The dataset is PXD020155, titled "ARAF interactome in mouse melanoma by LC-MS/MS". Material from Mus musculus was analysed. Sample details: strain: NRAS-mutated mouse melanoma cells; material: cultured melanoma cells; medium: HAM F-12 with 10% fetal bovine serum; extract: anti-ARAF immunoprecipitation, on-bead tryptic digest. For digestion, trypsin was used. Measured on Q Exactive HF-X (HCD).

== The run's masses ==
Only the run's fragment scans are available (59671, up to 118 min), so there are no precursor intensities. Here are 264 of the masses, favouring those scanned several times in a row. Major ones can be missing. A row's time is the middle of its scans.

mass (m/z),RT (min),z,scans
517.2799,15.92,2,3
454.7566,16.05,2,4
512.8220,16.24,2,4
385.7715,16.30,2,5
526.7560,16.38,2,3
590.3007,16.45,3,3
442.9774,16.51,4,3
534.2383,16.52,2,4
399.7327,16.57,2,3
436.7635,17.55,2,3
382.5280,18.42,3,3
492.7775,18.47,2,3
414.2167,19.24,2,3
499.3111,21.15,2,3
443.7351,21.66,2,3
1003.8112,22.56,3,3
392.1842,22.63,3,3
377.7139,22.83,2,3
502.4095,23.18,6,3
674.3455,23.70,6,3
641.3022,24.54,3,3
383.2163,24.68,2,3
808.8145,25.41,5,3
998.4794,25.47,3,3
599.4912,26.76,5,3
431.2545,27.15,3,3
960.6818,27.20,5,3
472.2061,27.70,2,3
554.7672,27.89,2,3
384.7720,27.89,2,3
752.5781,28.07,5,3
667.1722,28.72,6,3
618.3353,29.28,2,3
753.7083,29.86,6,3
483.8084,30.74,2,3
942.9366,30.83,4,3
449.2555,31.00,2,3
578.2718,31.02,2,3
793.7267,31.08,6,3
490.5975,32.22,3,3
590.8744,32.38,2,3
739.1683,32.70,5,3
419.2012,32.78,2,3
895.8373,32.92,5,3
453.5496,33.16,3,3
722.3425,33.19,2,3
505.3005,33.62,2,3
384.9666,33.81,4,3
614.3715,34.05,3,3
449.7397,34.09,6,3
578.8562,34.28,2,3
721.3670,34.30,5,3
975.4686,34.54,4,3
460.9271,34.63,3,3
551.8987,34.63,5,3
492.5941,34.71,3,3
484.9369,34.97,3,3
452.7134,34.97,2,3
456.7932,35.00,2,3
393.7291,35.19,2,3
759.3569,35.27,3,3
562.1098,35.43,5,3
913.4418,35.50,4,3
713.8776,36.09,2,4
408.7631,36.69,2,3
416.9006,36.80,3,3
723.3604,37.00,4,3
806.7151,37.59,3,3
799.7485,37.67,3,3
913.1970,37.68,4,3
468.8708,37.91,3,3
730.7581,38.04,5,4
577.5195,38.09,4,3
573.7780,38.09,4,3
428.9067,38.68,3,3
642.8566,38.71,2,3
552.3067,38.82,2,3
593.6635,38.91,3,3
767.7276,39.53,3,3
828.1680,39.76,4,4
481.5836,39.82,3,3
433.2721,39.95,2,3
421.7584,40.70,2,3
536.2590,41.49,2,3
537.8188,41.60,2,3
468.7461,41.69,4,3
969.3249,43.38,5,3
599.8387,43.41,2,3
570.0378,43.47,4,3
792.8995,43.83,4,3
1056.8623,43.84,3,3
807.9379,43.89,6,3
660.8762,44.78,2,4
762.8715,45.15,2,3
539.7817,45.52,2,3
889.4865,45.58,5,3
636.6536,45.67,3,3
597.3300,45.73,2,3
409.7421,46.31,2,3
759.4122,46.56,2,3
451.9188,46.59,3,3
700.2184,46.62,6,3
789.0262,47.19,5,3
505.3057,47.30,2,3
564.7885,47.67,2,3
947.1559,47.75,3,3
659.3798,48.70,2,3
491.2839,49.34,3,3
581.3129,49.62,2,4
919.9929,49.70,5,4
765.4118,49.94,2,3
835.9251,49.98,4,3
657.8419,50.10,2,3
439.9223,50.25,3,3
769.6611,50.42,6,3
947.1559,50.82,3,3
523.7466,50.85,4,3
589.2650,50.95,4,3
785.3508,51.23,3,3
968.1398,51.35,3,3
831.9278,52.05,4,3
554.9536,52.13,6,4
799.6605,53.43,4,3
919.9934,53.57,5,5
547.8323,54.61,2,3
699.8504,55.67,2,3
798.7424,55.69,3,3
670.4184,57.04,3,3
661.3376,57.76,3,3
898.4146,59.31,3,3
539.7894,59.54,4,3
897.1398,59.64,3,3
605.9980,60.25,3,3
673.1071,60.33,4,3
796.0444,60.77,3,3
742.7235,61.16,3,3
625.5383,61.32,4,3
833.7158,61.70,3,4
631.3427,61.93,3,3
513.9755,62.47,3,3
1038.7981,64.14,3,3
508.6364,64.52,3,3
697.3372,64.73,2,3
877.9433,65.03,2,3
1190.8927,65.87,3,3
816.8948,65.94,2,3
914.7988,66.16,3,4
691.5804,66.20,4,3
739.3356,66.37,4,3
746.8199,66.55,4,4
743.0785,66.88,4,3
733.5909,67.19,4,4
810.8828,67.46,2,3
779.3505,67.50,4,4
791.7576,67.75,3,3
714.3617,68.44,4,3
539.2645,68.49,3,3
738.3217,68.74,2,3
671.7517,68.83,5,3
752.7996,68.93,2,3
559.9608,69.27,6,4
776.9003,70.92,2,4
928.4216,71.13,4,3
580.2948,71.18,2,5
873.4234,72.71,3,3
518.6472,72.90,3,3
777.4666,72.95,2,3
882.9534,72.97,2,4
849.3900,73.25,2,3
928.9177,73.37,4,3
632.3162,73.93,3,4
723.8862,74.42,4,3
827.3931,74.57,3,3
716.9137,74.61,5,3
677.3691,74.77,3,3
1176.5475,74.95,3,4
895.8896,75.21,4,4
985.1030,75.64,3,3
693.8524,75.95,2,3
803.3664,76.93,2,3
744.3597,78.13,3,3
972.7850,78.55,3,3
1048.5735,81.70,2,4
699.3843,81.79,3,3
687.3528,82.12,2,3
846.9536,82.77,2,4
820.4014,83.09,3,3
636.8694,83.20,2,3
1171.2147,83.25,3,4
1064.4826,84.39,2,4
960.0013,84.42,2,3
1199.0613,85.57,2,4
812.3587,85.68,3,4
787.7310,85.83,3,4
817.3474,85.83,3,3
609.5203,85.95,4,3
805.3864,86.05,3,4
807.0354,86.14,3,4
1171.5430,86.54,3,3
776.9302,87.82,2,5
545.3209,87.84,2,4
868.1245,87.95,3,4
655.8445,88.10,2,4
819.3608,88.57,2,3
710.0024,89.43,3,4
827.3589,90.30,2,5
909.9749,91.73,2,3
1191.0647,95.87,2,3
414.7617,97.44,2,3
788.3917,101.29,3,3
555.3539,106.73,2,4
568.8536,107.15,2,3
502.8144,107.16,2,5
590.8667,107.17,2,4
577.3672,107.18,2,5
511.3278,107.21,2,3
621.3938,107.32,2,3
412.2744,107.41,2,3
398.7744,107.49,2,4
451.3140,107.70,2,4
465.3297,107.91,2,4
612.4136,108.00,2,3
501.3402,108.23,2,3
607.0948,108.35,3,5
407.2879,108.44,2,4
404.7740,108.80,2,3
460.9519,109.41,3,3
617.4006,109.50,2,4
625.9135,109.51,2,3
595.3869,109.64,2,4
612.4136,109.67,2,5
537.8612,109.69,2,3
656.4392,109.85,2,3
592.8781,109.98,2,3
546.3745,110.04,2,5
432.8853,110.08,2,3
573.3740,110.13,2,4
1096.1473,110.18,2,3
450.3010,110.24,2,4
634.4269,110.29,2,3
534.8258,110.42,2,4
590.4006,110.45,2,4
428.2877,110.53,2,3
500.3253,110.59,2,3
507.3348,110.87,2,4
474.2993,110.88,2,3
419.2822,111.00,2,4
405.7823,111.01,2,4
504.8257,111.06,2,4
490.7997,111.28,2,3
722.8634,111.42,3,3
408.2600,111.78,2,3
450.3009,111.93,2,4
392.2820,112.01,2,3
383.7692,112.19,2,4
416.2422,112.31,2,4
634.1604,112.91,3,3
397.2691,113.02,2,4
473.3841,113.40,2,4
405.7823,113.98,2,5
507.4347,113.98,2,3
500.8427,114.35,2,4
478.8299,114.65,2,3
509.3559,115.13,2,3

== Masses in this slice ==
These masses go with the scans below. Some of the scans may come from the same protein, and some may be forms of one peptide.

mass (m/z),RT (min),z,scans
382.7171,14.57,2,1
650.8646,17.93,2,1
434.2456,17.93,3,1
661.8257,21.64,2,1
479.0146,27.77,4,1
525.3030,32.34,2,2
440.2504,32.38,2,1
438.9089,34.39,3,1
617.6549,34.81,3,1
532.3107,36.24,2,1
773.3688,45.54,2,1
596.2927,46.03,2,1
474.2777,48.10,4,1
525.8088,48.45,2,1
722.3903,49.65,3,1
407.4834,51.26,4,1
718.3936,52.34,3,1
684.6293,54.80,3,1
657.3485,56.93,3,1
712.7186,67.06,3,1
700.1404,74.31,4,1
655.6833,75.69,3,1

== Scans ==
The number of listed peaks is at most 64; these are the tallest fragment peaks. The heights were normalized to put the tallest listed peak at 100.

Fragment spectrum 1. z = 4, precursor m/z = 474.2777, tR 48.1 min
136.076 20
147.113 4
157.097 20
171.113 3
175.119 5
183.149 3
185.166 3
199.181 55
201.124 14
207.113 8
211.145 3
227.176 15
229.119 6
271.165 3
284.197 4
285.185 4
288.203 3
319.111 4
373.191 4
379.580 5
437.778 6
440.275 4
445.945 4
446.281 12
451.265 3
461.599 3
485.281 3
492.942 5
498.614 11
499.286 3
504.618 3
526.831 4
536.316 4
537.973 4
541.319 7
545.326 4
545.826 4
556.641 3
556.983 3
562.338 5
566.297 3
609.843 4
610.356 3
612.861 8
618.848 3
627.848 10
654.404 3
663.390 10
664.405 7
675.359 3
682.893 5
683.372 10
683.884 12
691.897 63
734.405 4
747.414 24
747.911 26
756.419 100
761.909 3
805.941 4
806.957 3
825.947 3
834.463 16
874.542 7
Fragment assignments: y1 (147.113) | internal GV (157.097) | internal LG (171.113) | a2 (199.181) | internal VE-CO (201.124) | b2 (227.176) | internal VE (229.119) | y4(2+) (271.165) | b3 (284.197) | y3 (440.275) | y12(3+) (461.599) | y13(3+) (504.618) | y4 (541.319) | y15(3+) (556.641) | y9(2+) (562.338) | y10(2+) (612.861) | y5 (654.404) | y11(2+) (663.390) | y12-H2O(2+) (682.893) | y12(2+) (691.897) | y13-H2O(2+) (747.414) | y13-NH3(2+) (747.911) | y13(2+) (756.419) | y15-NH3(2+) (825.947) | y15(2+) (834.463)
First choice: LLGVEGTTLREALTHRK
Confidence: secure, 99%

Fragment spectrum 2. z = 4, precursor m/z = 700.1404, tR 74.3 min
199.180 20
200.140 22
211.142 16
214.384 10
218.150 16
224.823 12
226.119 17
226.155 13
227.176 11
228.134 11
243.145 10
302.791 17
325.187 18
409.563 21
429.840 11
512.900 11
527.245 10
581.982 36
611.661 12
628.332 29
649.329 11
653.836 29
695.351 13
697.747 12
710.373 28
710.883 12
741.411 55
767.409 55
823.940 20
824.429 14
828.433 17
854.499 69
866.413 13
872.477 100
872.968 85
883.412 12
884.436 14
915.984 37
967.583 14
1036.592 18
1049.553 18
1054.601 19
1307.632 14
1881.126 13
Fragment assignments: a2 (199.180) | y2-H2O (200.140) | internal PL (211.142) | y2 (218.150) | b2 (227.176) | internal LN (228.134) | internal PLN (325.187) | y16(3+) (581.982) | y12(2+) (653.836) | y13(2+) (710.373) | b7 (741.411) | y14(2+) (767.409) | y15(2+) (823.940) | b8 (854.499) | y16(2+) (872.477) | y17(2+) (915.984) | b9 (967.583) | b10-H2O (1036.592) | y10 (1049.553) | b10 (1054.601)
First choice: IIAKGEELLSPLNLEQAAYARDALAK
Confidence: probable, 90%

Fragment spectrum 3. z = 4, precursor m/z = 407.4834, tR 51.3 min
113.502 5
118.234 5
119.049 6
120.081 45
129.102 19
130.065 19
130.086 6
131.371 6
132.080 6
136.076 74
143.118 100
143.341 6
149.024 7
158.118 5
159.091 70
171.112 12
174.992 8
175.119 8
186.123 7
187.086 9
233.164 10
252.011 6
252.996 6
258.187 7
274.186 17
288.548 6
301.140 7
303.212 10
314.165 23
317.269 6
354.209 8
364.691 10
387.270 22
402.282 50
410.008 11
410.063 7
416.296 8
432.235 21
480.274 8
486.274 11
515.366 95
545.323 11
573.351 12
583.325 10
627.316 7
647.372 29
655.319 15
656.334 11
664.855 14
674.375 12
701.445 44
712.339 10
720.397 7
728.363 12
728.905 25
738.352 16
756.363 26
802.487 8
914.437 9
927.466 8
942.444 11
Fragment assignments: imm F (120.081) | y1-H2O (129.102) | y1-NH3 (130.086) | imm Y (136.076) | a2 (143.118) | imm W (159.091) | b2 (171.112) | y4(2+) (258.187) | y2 (303.212) | y3 (402.282) | y11(3+) (486.274) | y4 (515.366) | y10(2+) (647.372) | y5 (701.445) | y11-NH3(2+) (720.397) | y11(2+) (728.905) | y6 (802.487)
First choice: AVYSRTFTWLVRK
Confidence: secure, 99%

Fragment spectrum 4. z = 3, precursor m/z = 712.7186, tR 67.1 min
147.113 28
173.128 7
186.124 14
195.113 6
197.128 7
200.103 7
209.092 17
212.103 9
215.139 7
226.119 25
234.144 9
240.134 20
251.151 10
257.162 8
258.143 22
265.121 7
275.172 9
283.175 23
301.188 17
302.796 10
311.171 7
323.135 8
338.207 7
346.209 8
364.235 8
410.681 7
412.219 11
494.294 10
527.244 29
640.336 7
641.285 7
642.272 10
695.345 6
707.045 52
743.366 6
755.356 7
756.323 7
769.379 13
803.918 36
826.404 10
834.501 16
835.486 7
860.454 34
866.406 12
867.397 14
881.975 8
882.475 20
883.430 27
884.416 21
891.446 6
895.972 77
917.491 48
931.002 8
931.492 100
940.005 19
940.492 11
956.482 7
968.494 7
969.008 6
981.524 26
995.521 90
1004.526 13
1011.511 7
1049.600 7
Fragment assignments: y1 (147.113) | a2 (197.128) | internal QA (200.103) | y2-H2O (257.162) | y2-NH3 (258.143) | y2 (275.172) | b3 (338.207) | y3 (346.209) | p-NH3(3+) (707.045) | b13(2+) (803.918) | b14(2+) (860.454) | b15(2+) (895.972) | b16(2+) (931.492) | b17(2+) (995.521)
First choice: (pyro)-QLLEELERQRQAELAAQK
Confidence: probable, 90%

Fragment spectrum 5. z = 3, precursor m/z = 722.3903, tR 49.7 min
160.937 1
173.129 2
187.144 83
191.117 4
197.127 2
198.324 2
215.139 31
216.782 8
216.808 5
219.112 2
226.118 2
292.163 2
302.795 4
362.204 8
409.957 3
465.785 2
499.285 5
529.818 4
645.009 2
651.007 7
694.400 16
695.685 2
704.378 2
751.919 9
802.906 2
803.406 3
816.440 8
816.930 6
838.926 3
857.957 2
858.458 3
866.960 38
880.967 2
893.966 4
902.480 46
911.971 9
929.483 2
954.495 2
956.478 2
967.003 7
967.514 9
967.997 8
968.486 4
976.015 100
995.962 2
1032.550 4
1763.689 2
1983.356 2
Fragment assignments: a2 (187.144) | internal FA-CO (191.117) | b2-H2O (197.127) | b2 (215.139) | internal FA (219.112) | b3 (362.204) | y9(2+) (529.818) | y17(3+) (651.007) | y12(2+) (694.400) | y13(2+) (751.919) | y14(2+) (816.440) | y15-H2O(2+) (857.957) | y15-NH3(2+) (858.458) | y15(2+) (866.960) | y16-NH3(2+) (893.966) | y16(2+) (902.480) | y17-H2O(2+) (967.003) | y17-NH3(2+) (967.514) | y17(2+) (976.015) | y18(2+) (1032.550)
First choice: TLFATEDSLEVRRQSLATK
Confidence: probable, 90%

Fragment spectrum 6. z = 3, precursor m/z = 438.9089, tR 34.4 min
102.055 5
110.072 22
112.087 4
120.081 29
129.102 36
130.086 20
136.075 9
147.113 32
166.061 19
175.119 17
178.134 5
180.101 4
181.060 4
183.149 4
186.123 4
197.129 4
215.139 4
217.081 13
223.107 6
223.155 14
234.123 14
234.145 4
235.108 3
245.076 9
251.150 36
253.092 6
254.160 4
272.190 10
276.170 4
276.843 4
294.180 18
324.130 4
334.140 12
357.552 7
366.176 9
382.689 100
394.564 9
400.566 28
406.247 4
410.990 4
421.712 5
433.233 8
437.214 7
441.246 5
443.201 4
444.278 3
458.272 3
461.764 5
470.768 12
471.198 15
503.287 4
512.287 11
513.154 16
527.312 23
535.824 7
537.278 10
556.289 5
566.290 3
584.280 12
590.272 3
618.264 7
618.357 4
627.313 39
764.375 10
Fragment assignments: imm E (102.055) | imm R-NH3 (112.087) | y1 (175.119) | a2 (217.081) | b2 (245.076) | y4(2+) (272.190) | y8(3+) (357.552) | y9(3+) (400.566) | y6-NH3(2+) (406.247) | p-NH3(3+) (433.233) | y7-NH3(2+) (470.768) | y8-NH3(2+) (527.312) | y8(2+) (535.824)
First choice: DEIEREVLRR
Confidence: probable, 90%
Probable co-eluting peptide: LHDAFFK (2+, m/z 439.23): y1 (147.113) | b2 (251.150) | y2 (294.180) | b3 (366.176) | b4 (437.214) | y3 (441.246) | y4 (512.287) | b5 (584.280) | y5 (627.313) | y6 (764.375)

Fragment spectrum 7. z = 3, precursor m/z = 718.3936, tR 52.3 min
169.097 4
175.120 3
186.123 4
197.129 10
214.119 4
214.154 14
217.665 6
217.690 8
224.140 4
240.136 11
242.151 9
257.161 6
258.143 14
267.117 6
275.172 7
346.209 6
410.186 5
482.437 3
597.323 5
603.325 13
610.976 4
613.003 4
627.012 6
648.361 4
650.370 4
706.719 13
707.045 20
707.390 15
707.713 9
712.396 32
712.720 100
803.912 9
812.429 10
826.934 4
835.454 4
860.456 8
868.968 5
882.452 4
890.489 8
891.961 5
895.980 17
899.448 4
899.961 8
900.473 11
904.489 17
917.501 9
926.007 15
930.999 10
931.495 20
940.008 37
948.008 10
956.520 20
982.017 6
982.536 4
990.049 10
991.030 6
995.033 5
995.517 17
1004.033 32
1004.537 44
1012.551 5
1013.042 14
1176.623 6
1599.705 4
Relative to scan 4, the neutral mass is about 17.02 Da heavier. Recurring here: that scan's y2 and y3. Shifted by that mass, divided by the ion's charge: scan 4's b13(2+) to 812.429, b14(2+) to 868.968, b15(2+) to 904.489, b16(2+) to 940.008, b17(2+) to 1004.033.
Fragment assignments: a2 (214.154) | b2-H2O (224.140) | b2 (242.151) | y2-H2O (257.161) | y2-NH3 (258.143) | y2 (275.172) | y3 (346.209) | b10(2+) (648.361) | p-NH3(3+) (712.720) | b13-NH3(2+) (803.912) | b13(2+) (812.429) | y14-NH3(2+) (826.934) | y14(2+) (835.454) | b14-NH3(2+) (860.456) | b14(2+) (868.968) | b15-NH3(2+) (895.980) | b15(2+) (904.489) | b16-H2O(2+) (930.999) | b16-NH3(2+) (931.495) | b16(2+) (940.008) | y16-NH3(2+) (948.008) | y16(2+) (956.520) | b17-H2O(2+) (995.033) | b17-NH3(2+) (995.517) | b17(2+) (1004.033) | y17-NH3(2+) (1004.537)
First choice: QLLEELERQRQAELAAQK
Confidence: secure, 99%

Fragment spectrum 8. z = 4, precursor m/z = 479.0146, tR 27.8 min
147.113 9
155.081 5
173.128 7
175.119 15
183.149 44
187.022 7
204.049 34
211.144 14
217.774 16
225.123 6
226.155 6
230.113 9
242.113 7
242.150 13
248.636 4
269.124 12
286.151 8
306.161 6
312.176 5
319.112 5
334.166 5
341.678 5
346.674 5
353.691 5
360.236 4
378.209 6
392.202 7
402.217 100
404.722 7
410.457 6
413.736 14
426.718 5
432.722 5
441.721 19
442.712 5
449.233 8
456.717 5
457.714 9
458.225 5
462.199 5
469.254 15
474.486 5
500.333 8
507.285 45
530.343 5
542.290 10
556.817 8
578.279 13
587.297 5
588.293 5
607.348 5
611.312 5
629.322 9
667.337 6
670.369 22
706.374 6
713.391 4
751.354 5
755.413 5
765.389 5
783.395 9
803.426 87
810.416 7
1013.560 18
Fragment assignments: y1 (175.119) | internal PI-CO (183.149) | internal PI (211.144) | y3(2+) (225.123) | internal PK (226.155) | internal QT (230.113) | b2 (242.150) | y2 (312.176) | y5(2+) (353.691) | y6(2+) (402.217) | y3 (449.233) | y8(2+) (507.285) | b5 (542.290) | y9(2+) (556.817) | y4 (578.279) | y10(2+) (607.348) | b6-H2O (611.312) | b6 (629.322) | y5 (706.374) | y13-NH3(2+) (713.391) | b8-H2O (783.395) | y6 (803.426) | y8 (1013.560)
First choice: LQTQASATVPIPKEHHR
Confidence: secure, 99%

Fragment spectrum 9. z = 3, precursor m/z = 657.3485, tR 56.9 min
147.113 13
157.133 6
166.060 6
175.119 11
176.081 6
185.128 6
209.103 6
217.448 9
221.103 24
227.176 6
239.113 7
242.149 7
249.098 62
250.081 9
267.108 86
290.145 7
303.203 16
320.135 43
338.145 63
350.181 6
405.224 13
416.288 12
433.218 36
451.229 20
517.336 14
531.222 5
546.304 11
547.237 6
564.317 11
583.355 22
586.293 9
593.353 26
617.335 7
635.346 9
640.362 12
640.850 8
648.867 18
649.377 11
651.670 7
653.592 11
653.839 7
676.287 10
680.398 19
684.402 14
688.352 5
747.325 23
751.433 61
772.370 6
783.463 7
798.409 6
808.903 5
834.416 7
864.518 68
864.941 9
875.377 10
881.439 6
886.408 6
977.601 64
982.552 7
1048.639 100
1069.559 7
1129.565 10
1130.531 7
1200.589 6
Fragment assignments: y1 (175.119) | b3 (242.149) | y2 (290.145) | y4 (547.237) | p-NH3(3+) (651.670) | y5 (676.287) | y6 (747.325) | y14(2+) (864.941) | y7 (875.377) | b9 (982.552)
First choice: AGLLDRVKELQAEQEDR
Confidence: probable, 90%
Probable co-eluting peptide: EHALLAYTLGVK (2+, m/z 657.87): y1 (147.113) | b2 (267.108) | y3 (303.203) | b3 (338.145) | y4 (416.288) | b4 (451.229) | y5 (517.336) | b6 (635.346) | y6 (680.398) | y7 (751.433) | b7 (798.409) | y8 (864.518) | y9 (977.601) | y10 (1048.639) | b10 (1069.559)

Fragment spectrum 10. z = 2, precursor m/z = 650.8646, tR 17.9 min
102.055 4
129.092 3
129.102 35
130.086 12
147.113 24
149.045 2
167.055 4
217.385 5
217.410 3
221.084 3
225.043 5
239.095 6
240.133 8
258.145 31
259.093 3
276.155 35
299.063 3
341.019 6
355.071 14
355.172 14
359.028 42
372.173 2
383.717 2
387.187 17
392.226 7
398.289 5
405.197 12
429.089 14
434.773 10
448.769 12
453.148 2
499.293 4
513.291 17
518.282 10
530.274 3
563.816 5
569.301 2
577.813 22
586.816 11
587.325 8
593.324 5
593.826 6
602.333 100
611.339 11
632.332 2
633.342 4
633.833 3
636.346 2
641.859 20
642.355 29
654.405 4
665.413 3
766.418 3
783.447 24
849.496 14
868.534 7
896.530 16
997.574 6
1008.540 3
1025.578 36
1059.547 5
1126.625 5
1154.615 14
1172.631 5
Fragment assignments: imm E (102.055) | y1-H2O (129.102) | y1-NH3 (130.086) | y1 (147.113) | y2-H2O (258.145) | internal EE (259.093) | y2 (276.155) | internal EIE (372.173) | b6-NH3(2+) (383.717) | y3-H2O (387.187) | b6(2+) (392.226) | b3 (398.289) | y3 (405.197) | b7(2+) (448.769) | b8(2+) (513.291) | y4 (518.282) | y8(2+) (530.274) | b9-NH3(2+) (569.301) | b9(2+) (577.813) | y9(2+) (586.816) | p-H2O(2+) (641.859) | p-NH3(2+) (642.355) | b5 (654.405) | b6-NH3 (766.418) | b6 (783.447) | a7 (868.534) | b7 (896.530) | a8 (997.574) | b8-NH3 (1008.540) | b8 (1025.578) | y8 (1059.547) | a9 (1126.625) | b9 (1154.615) | y9 (1172.631)
First choice: KIRQQEIEEK
Confidence: secure, 99%

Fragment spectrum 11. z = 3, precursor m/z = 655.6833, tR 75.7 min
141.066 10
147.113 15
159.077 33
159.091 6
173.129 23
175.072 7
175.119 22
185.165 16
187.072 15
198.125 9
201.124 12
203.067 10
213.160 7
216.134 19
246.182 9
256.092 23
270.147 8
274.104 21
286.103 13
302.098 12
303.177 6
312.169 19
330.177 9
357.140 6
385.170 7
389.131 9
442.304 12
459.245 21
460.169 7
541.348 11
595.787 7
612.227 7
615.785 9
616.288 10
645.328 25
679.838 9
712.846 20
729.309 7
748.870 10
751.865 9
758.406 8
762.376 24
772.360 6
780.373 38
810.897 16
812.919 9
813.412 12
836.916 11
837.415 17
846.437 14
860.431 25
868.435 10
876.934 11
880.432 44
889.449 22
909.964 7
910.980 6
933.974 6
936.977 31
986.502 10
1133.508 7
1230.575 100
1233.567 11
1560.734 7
Fragment assignments: y1 (147.113) | y3(2+) (173.129) | a2 (185.165) | b2 (213.160) | y2 (246.182) | y4 (442.304) | y13(2+) (712.846) | y15(2+) (812.919) | y16-NH3(2+) (868.435) | y16(2+) (876.934)
First choice: VLQSLGSEPIQYAVPVVK plus a calcium ion in place of two protons (+37.947 Da), site not determined
Confidence: uncertain, 40%

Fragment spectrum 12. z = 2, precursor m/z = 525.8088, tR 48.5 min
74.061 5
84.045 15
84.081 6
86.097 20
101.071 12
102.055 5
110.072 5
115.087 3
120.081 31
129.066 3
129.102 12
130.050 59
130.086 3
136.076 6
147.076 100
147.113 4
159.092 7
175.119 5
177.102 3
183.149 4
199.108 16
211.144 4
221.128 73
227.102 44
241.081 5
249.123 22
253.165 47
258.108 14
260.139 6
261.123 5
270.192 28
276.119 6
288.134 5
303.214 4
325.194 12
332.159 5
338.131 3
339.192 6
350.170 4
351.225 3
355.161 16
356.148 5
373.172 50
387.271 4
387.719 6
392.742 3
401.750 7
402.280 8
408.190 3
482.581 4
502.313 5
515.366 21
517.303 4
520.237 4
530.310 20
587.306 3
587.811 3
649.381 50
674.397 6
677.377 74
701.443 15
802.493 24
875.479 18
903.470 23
Relative to scan 3, this peptide measures about 576.30 Da lighter. The peaks in common include that scan's y2, y3, y4, y5 and y6.
Fragment assignments: a1 (74.061) | imm K-NH3 (84.081) | imm L/I (86.097) | imm F (120.081) | y1-H2O (129.102) | y1-NH3 (130.086) | y1 (147.113) | imm W (159.092) | a2 (221.128) | b2 (249.123) | y2 (303.214) | b3-H2O (332.159) | b3 (350.170) | y5(2+) (351.225) | y6-H2O(2+) (392.742) | y6(2+) (401.750) | y3 (402.280) | y4 (515.366) | y5 (701.443) | y6 (802.493)
First choice: TFTWLVRK
Confidence: secure, 99%

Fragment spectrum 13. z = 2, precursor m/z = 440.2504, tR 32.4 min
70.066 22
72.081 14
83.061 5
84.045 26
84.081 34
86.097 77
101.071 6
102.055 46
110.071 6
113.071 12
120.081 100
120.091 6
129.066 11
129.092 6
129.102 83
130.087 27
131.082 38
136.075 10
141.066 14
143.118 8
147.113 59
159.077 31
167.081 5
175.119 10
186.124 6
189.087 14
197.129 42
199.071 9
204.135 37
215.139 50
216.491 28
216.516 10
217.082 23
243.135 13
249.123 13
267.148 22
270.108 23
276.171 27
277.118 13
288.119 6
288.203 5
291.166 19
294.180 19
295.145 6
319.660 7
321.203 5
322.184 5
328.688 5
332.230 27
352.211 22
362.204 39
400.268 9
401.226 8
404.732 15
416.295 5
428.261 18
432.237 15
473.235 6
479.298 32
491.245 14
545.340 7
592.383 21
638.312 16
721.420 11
Fragment assignments: imm E-H2O (84.045) | imm K-NH3 (84.081) | imm L/I (86.097) | imm E (102.055) | imm F (120.081) | y1-H2O (129.102) | y1-NH3 (130.087) | a2 (131.082) | b2-H2O (141.066) | y1 (147.113) | b2 (159.077) | y2-H2O (186.124) | internal SE-CO (189.087) | internal SE-H2O (199.071) | y2 (204.135) | internal EI-CO (215.139) | internal SE (217.082) | internal EI (243.135) | b3-H2O (270.108) | internal FK (276.171) | b3 (288.119) | y3 (332.230) | y6-H2O(2+) (352.211) | y7(2+) (404.732) | y4 (479.298) | y5 (592.383) | y6 (721.420)
First choice: ASEIFKGK
Confidence: probable, 95%

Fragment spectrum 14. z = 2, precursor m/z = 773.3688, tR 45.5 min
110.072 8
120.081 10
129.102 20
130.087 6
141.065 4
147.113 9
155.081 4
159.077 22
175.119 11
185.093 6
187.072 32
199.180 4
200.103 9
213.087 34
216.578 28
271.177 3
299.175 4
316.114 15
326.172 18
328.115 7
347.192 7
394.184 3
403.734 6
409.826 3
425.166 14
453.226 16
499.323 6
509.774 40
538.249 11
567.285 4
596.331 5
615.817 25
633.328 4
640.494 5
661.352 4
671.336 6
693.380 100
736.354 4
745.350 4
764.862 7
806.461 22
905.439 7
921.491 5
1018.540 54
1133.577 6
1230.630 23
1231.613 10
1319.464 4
Fragment assignments: imm H (110.072) | internal PG (155.081) | a2 (159.077) | y1 (175.119) | internal PD-CO (185.093) | b2 (187.072) | internal PD (213.087) | b3 (316.114) | internal PDL (326.172) | internal DPD (328.115) | y7(2+) (347.192) | y8(2+) (403.734) | internal PDPD (425.166) | y10(2+) (509.774) | internal PDPDL (538.249) | y11(2+) (567.285) | y6 (596.331) | y12(2+) (615.817) | y13-H2O(2+) (671.336) | y7 (693.380) | p-NH3(2+) (764.862) | y8 (806.461) | y9 (921.491) | y10 (1018.540) | y11 (1133.577) | y12 (1230.630)
First choice: DAEPDPDLPGGGLHR
Confidence: secure, 99%

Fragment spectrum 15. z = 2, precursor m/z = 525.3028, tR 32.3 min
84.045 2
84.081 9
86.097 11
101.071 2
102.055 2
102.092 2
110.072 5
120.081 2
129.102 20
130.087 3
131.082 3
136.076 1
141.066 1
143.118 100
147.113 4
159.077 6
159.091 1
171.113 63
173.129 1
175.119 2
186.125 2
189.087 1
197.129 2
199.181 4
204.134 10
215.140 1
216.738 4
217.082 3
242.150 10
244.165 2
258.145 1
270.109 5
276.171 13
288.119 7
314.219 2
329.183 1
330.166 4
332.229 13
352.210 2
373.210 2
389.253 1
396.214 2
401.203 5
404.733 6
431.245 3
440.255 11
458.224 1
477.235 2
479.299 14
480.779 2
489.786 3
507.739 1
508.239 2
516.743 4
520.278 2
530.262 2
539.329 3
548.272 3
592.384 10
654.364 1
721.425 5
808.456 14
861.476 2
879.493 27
Compared with scan 13, this peptide measures about 170.10 Da heavier. Recurring here: scan 13's y1, y2, y3, y4, y5, y6 and y7(2+). Shifted by that mass: that scan's b2 to 329.183 (b4 here), b3 to 458.224 (b5 here).
Fragment assignments: imm E-H2O (84.045) | imm K-NH3 (84.081) | imm L/I (86.097) | imm E (102.055) | imm F (120.081) | y1-H2O (129.102) | y1-NH3 (130.087) | internal AS-CO (131.082) | internal AS-H2O (141.066) | a2 (143.118) | y1 (147.113) | internal AS (159.077) | b2 (171.113) | y2-H2O (186.125) | internal SE-CO (189.087) | y2 (204.134) | internal SE (217.082) | b3 (242.150) | internal VAS (258.145) | internal ASE-H2O (270.109) | internal FK (276.171) | internal ASE (288.119) | y3-H2O (314.219) | b4 (329.183) | internal SEI (330.166) | y3 (332.229) | y6-H2O(2+) (352.210) | internal IFK (389.253) | internal ASEI (401.203) | y7(2+) (404.733) | y8-H2O(2+) (431.245) | y8(2+) (440.255) | b5 (458.224) | internal SEIF (477.235) | y4 (479.299) | y9-H2O(2+) (480.779) | y9(2+) (489.786) | y5 (592.384) | y6 (721.425) | y7 (808.456) | y8 (879.493)
First choice: AVASEIFKGK
Confidence: secure, 99%

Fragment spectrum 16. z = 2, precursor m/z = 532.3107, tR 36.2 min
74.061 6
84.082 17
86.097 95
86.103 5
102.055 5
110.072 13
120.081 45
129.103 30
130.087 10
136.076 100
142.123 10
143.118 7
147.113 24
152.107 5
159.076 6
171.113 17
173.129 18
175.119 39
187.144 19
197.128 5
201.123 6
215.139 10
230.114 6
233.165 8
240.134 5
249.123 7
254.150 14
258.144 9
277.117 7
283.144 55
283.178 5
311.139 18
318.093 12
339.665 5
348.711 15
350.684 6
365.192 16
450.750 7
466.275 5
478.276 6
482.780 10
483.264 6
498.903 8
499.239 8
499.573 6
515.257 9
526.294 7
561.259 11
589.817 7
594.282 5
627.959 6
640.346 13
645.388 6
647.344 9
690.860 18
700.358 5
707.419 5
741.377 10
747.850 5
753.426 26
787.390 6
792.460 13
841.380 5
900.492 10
Fragment assignments: imm T (74.061) | imm K-NH3 (84.082) | imm L/I (86.097) | imm E (102.055) | imm F (120.081) | y1-H2O (129.103) | y1-NH3 (130.087) | y1 (147.113) | b2 (159.076) | b3-H2O (254.150) | b8-NH3(2+) (450.750) | y5 (645.388) | b7-NH3 (787.390) | y6 (792.460) | b8-NH3 (900.492)
First choice: GTLFQEKLK
Confidence: secure, 98%

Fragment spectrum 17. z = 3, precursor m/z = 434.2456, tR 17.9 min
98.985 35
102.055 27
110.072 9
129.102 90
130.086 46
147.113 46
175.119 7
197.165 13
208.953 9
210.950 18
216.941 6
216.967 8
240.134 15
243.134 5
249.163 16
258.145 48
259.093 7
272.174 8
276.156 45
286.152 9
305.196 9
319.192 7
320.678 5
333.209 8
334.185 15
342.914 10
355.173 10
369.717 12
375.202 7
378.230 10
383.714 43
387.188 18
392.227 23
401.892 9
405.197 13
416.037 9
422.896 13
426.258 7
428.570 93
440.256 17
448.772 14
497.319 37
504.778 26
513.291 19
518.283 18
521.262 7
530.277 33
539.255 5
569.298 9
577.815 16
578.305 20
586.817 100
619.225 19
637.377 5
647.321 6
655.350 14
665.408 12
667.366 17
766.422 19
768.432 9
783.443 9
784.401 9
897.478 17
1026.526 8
Same neutral mass as scan 10, at another charge and at about the same time. Recurring here: scan 10's b8(2+), b9(2+), y1, y2, y3, y4, y8(2+) and y9(2+).
Fragment assignments: imm E (102.055) | y1-H2O (129.102) | y1-NH3 (130.086) | y1 (147.113) | internal EI (243.134) | y2-H2O (258.145) | internal EE (259.093) | y2 (276.156) | b5-NH3(2+) (319.192) | b6-NH3(2+) (383.714) | y3-H2O (387.188) | b6(2+) (392.227) | y3 (405.197) | p-NH3(3+) (428.570) | b7-NH3(2+) (440.256) | b7(2+) (448.772) | b8-NH3(2+) (504.778) | b8(2+) (513.291) | y4 (518.283) | y8-H2O(2+) (521.262) | y8(2+) (530.277) | b9-NH3(2+) (569.298) | b9(2+) (577.815) | y9-NH3(2+) (578.305) | y9(2+) (586.817) | b5-NH3 (637.377) | y5 (647.321) | b6-NH3 (766.422) | b6 (783.443)
First choice: KIRQQEIEEK
Confidence: secure, 99%

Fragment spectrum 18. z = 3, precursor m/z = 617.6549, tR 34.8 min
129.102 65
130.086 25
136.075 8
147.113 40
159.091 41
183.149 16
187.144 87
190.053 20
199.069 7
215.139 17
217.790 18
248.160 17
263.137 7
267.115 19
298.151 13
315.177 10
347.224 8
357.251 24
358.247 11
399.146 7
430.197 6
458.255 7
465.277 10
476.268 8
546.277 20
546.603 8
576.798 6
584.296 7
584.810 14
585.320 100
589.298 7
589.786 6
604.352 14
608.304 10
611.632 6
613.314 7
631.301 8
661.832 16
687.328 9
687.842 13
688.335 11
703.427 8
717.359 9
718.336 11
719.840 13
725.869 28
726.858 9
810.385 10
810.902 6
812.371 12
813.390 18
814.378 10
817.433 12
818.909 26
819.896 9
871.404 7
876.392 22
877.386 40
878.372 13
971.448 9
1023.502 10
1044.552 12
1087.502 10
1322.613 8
Fragment assignments: y1-H2O (129.102) | y1-NH3 (130.086) | y1 (147.113) | imm W (159.091) | a2 (187.144) | b2 (215.139) | y2 (248.160) | y3 (347.224) | y4-H2O (458.255) | y4 (476.268) | y14(3+) (546.277) | y12(2+) (661.832) | b12(2+) (688.335) | y6 (703.427) | y13-NH3(2+) (717.359) | y13(2+) (725.869) | y14-NH3(2+) (810.385) | y14(2+) (818.909)
First choice: TLWKDDSSTNVKEVTK
Confidence: secure, 99%

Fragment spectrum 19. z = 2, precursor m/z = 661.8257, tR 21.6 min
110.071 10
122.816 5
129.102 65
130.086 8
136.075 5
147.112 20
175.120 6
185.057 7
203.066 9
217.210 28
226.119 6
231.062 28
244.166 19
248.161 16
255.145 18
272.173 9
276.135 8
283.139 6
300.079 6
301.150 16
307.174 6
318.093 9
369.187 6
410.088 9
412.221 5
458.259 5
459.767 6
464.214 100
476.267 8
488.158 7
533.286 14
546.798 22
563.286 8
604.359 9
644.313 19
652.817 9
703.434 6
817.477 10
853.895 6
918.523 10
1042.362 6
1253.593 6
Compared with scan 18, this peptide measures about 528.31 Da lighter. Recurring here: scan 18's y1, y2, y4 and y6.
Fragment assignments: y1-H2O (129.102) | y1-NH3 (130.086) | y1 (147.112) | a2 (203.066) | b2 (231.062) | y2 (248.161) | b3-H2O (300.079) | b3 (318.093) | y4-H2O (458.259) | y8(2+) (459.767) | y4 (476.267) | b5-H2O (488.158) | y10(2+) (546.798) | y5 (604.359) | p-H2O(2+) (652.817) | y6 (703.434) | y7 (817.477) | y8 (918.523)
First choice: DDSSTNVKEVTK
Confidence: secure, 99%

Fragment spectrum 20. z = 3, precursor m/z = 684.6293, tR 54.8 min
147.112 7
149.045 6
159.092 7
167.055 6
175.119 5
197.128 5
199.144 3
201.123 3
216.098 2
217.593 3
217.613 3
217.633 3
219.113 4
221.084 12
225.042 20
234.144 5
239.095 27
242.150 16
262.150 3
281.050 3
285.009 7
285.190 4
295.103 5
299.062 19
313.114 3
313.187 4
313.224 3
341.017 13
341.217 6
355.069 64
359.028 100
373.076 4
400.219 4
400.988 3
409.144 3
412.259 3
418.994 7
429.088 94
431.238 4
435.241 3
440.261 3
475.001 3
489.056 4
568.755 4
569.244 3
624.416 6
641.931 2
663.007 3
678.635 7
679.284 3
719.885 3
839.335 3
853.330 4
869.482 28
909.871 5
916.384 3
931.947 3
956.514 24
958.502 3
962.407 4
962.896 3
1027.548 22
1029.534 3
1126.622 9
Fragment assignments: none
First choice: none found
A peptide near this m/z would explain some peaks: AAVVASPLLDQQR (2+, m/z 684.39): y1 (175.119) | b3 (242.150) | b4 (341.217) | y3 (431.238) | y7 (869.482) | y8 (956.514) | y9 (1027.548) | y10 (1126.622)

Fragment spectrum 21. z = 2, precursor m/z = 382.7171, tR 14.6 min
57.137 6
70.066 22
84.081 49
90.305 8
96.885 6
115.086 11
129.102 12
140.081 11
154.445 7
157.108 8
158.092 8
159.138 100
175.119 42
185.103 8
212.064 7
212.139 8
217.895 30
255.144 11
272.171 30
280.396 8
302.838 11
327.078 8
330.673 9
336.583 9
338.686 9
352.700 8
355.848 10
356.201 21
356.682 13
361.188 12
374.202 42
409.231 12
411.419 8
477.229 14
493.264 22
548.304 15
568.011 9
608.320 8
Fragment assignments: imm P (70.066) | y1-H2O (157.108) | y1-NH3 (158.092) | y1 (175.119) | y2-NH3 (255.144) | y2 (272.171) | b4 (356.201) | p-NH3(2+) (374.202) | y3 (409.231) | b5 (493.264) | y6 (608.320)
First choice: RAAGHPR
Confidence: secure, 98%

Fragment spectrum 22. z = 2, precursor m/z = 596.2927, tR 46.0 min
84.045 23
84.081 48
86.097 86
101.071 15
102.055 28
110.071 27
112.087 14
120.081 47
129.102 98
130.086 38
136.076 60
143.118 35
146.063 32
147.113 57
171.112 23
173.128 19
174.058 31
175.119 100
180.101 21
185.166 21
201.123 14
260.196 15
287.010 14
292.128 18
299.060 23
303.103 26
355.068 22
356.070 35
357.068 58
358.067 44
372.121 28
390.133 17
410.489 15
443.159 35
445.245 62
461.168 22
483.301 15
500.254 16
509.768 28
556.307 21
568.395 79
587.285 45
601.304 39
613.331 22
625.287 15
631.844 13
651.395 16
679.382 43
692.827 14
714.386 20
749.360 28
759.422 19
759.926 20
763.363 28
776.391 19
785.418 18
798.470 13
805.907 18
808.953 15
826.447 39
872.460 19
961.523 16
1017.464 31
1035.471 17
Fragment assignments: imm E-H2O (84.045) | imm L/I (86.097) | imm E (102.055) | imm R-NH3 (112.087) | a1 (146.063) | b1 (174.058) | y1 (175.119) | b2 (303.103) | b3-H2O (372.121) | b3 (390.133) | b4-H2O (443.159) | y8(2+) (445.245) | b4 (461.168) | y4-NH3 (500.254) | y9(2+) (509.768) | p-H2O(2+) (587.285) | y5-NH3 (601.304) | y6-NH3 (714.386) | y7-NH3 (785.418) | y8-NH3 (872.460) | b9 (1017.464)
First choice: (ac)-MESALTARDR
Confidence: secure, 99%

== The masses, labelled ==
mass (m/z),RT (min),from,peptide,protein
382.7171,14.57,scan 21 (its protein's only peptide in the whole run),RAAGHPR,Magi3 (rests on one peptide)
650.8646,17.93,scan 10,KIRQQEIEEK,Arglu1
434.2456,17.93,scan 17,KIRQQEIEEK,Arglu1
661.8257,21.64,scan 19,DDSSTNVKEVTK,Sp110
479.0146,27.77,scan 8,LQTQASATVPIPKEHHR,Hdlbp
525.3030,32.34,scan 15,AVASEIFKGK,Myo1c
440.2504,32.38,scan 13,ASEIFKGK,Myo1c (or a close relative)
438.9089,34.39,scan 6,DEIEREVLRR,Arglu1
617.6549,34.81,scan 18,TLWKDDSSTNVKEVTK,Sp110
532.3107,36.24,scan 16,GTLFQEKLK,Sp110
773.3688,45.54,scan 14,DAEPDPDLPGGGLHR,Znf593
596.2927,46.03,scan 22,(ac)-MESALTARDR,Myo1c
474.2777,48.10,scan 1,LLGVEGTTLREALTHRK,Myo1c
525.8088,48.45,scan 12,TFTWLVRK,Myo1c
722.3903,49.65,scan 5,TLFATEDSLEVRRQSLATK,Myo1c
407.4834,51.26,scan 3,AVYSRTFTWLVRK,Myo1c
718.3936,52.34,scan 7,QLLEELERQRQAELAAQK,Arglu1
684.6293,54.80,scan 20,unknown,-
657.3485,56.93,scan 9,AGLLDRVKELQAEQEDR,Hdlbp
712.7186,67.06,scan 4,(pyro)-QLLEELERQRQAELAAQK,Arglu1
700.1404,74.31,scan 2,IIAKGEELLSPLNLEQAAYARDALAK,Myo1c
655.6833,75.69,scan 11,VLQSLGSEPIQYAVPVVK with a calcium ion in place of two protons (+37.947 Da) (unlocalised) (only a guess),"Myo1c, if the peptide is right"

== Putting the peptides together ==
- Scans 1, 2, 3, 5, 12, 13, 15 and 22: 8 peptides of Unconventional myosin-Ic (Myo1c, Q9WTI7). These scans cover residues 36-45, 341-396, 722-740 and 875-884 of its 1063 residues. 1 of the peptides could also come from a close relative. Scan 11 may belong here too.
- Scans 4, 6, 7, 10 and 17: 3 peptides of Arginine and glutamate-rich protein 1 (Arglu1, Q3UL36). These scans cover residues 113-122, 149-158 and 169-186 of its 271 residues.
- Scans 8 and 9: 2 peptides of Vigilin (Hdlbp, Q8VDJ3). These scans cover residues 147-163 and 1032-1048 of its 1268 residues.
- Scans 16, 18 and 19: 3 peptides of Sp110 nuclear body protein (Sp110, Q8BVK9). These scans cover residues 293-308 and 371-379 of its 445 residues.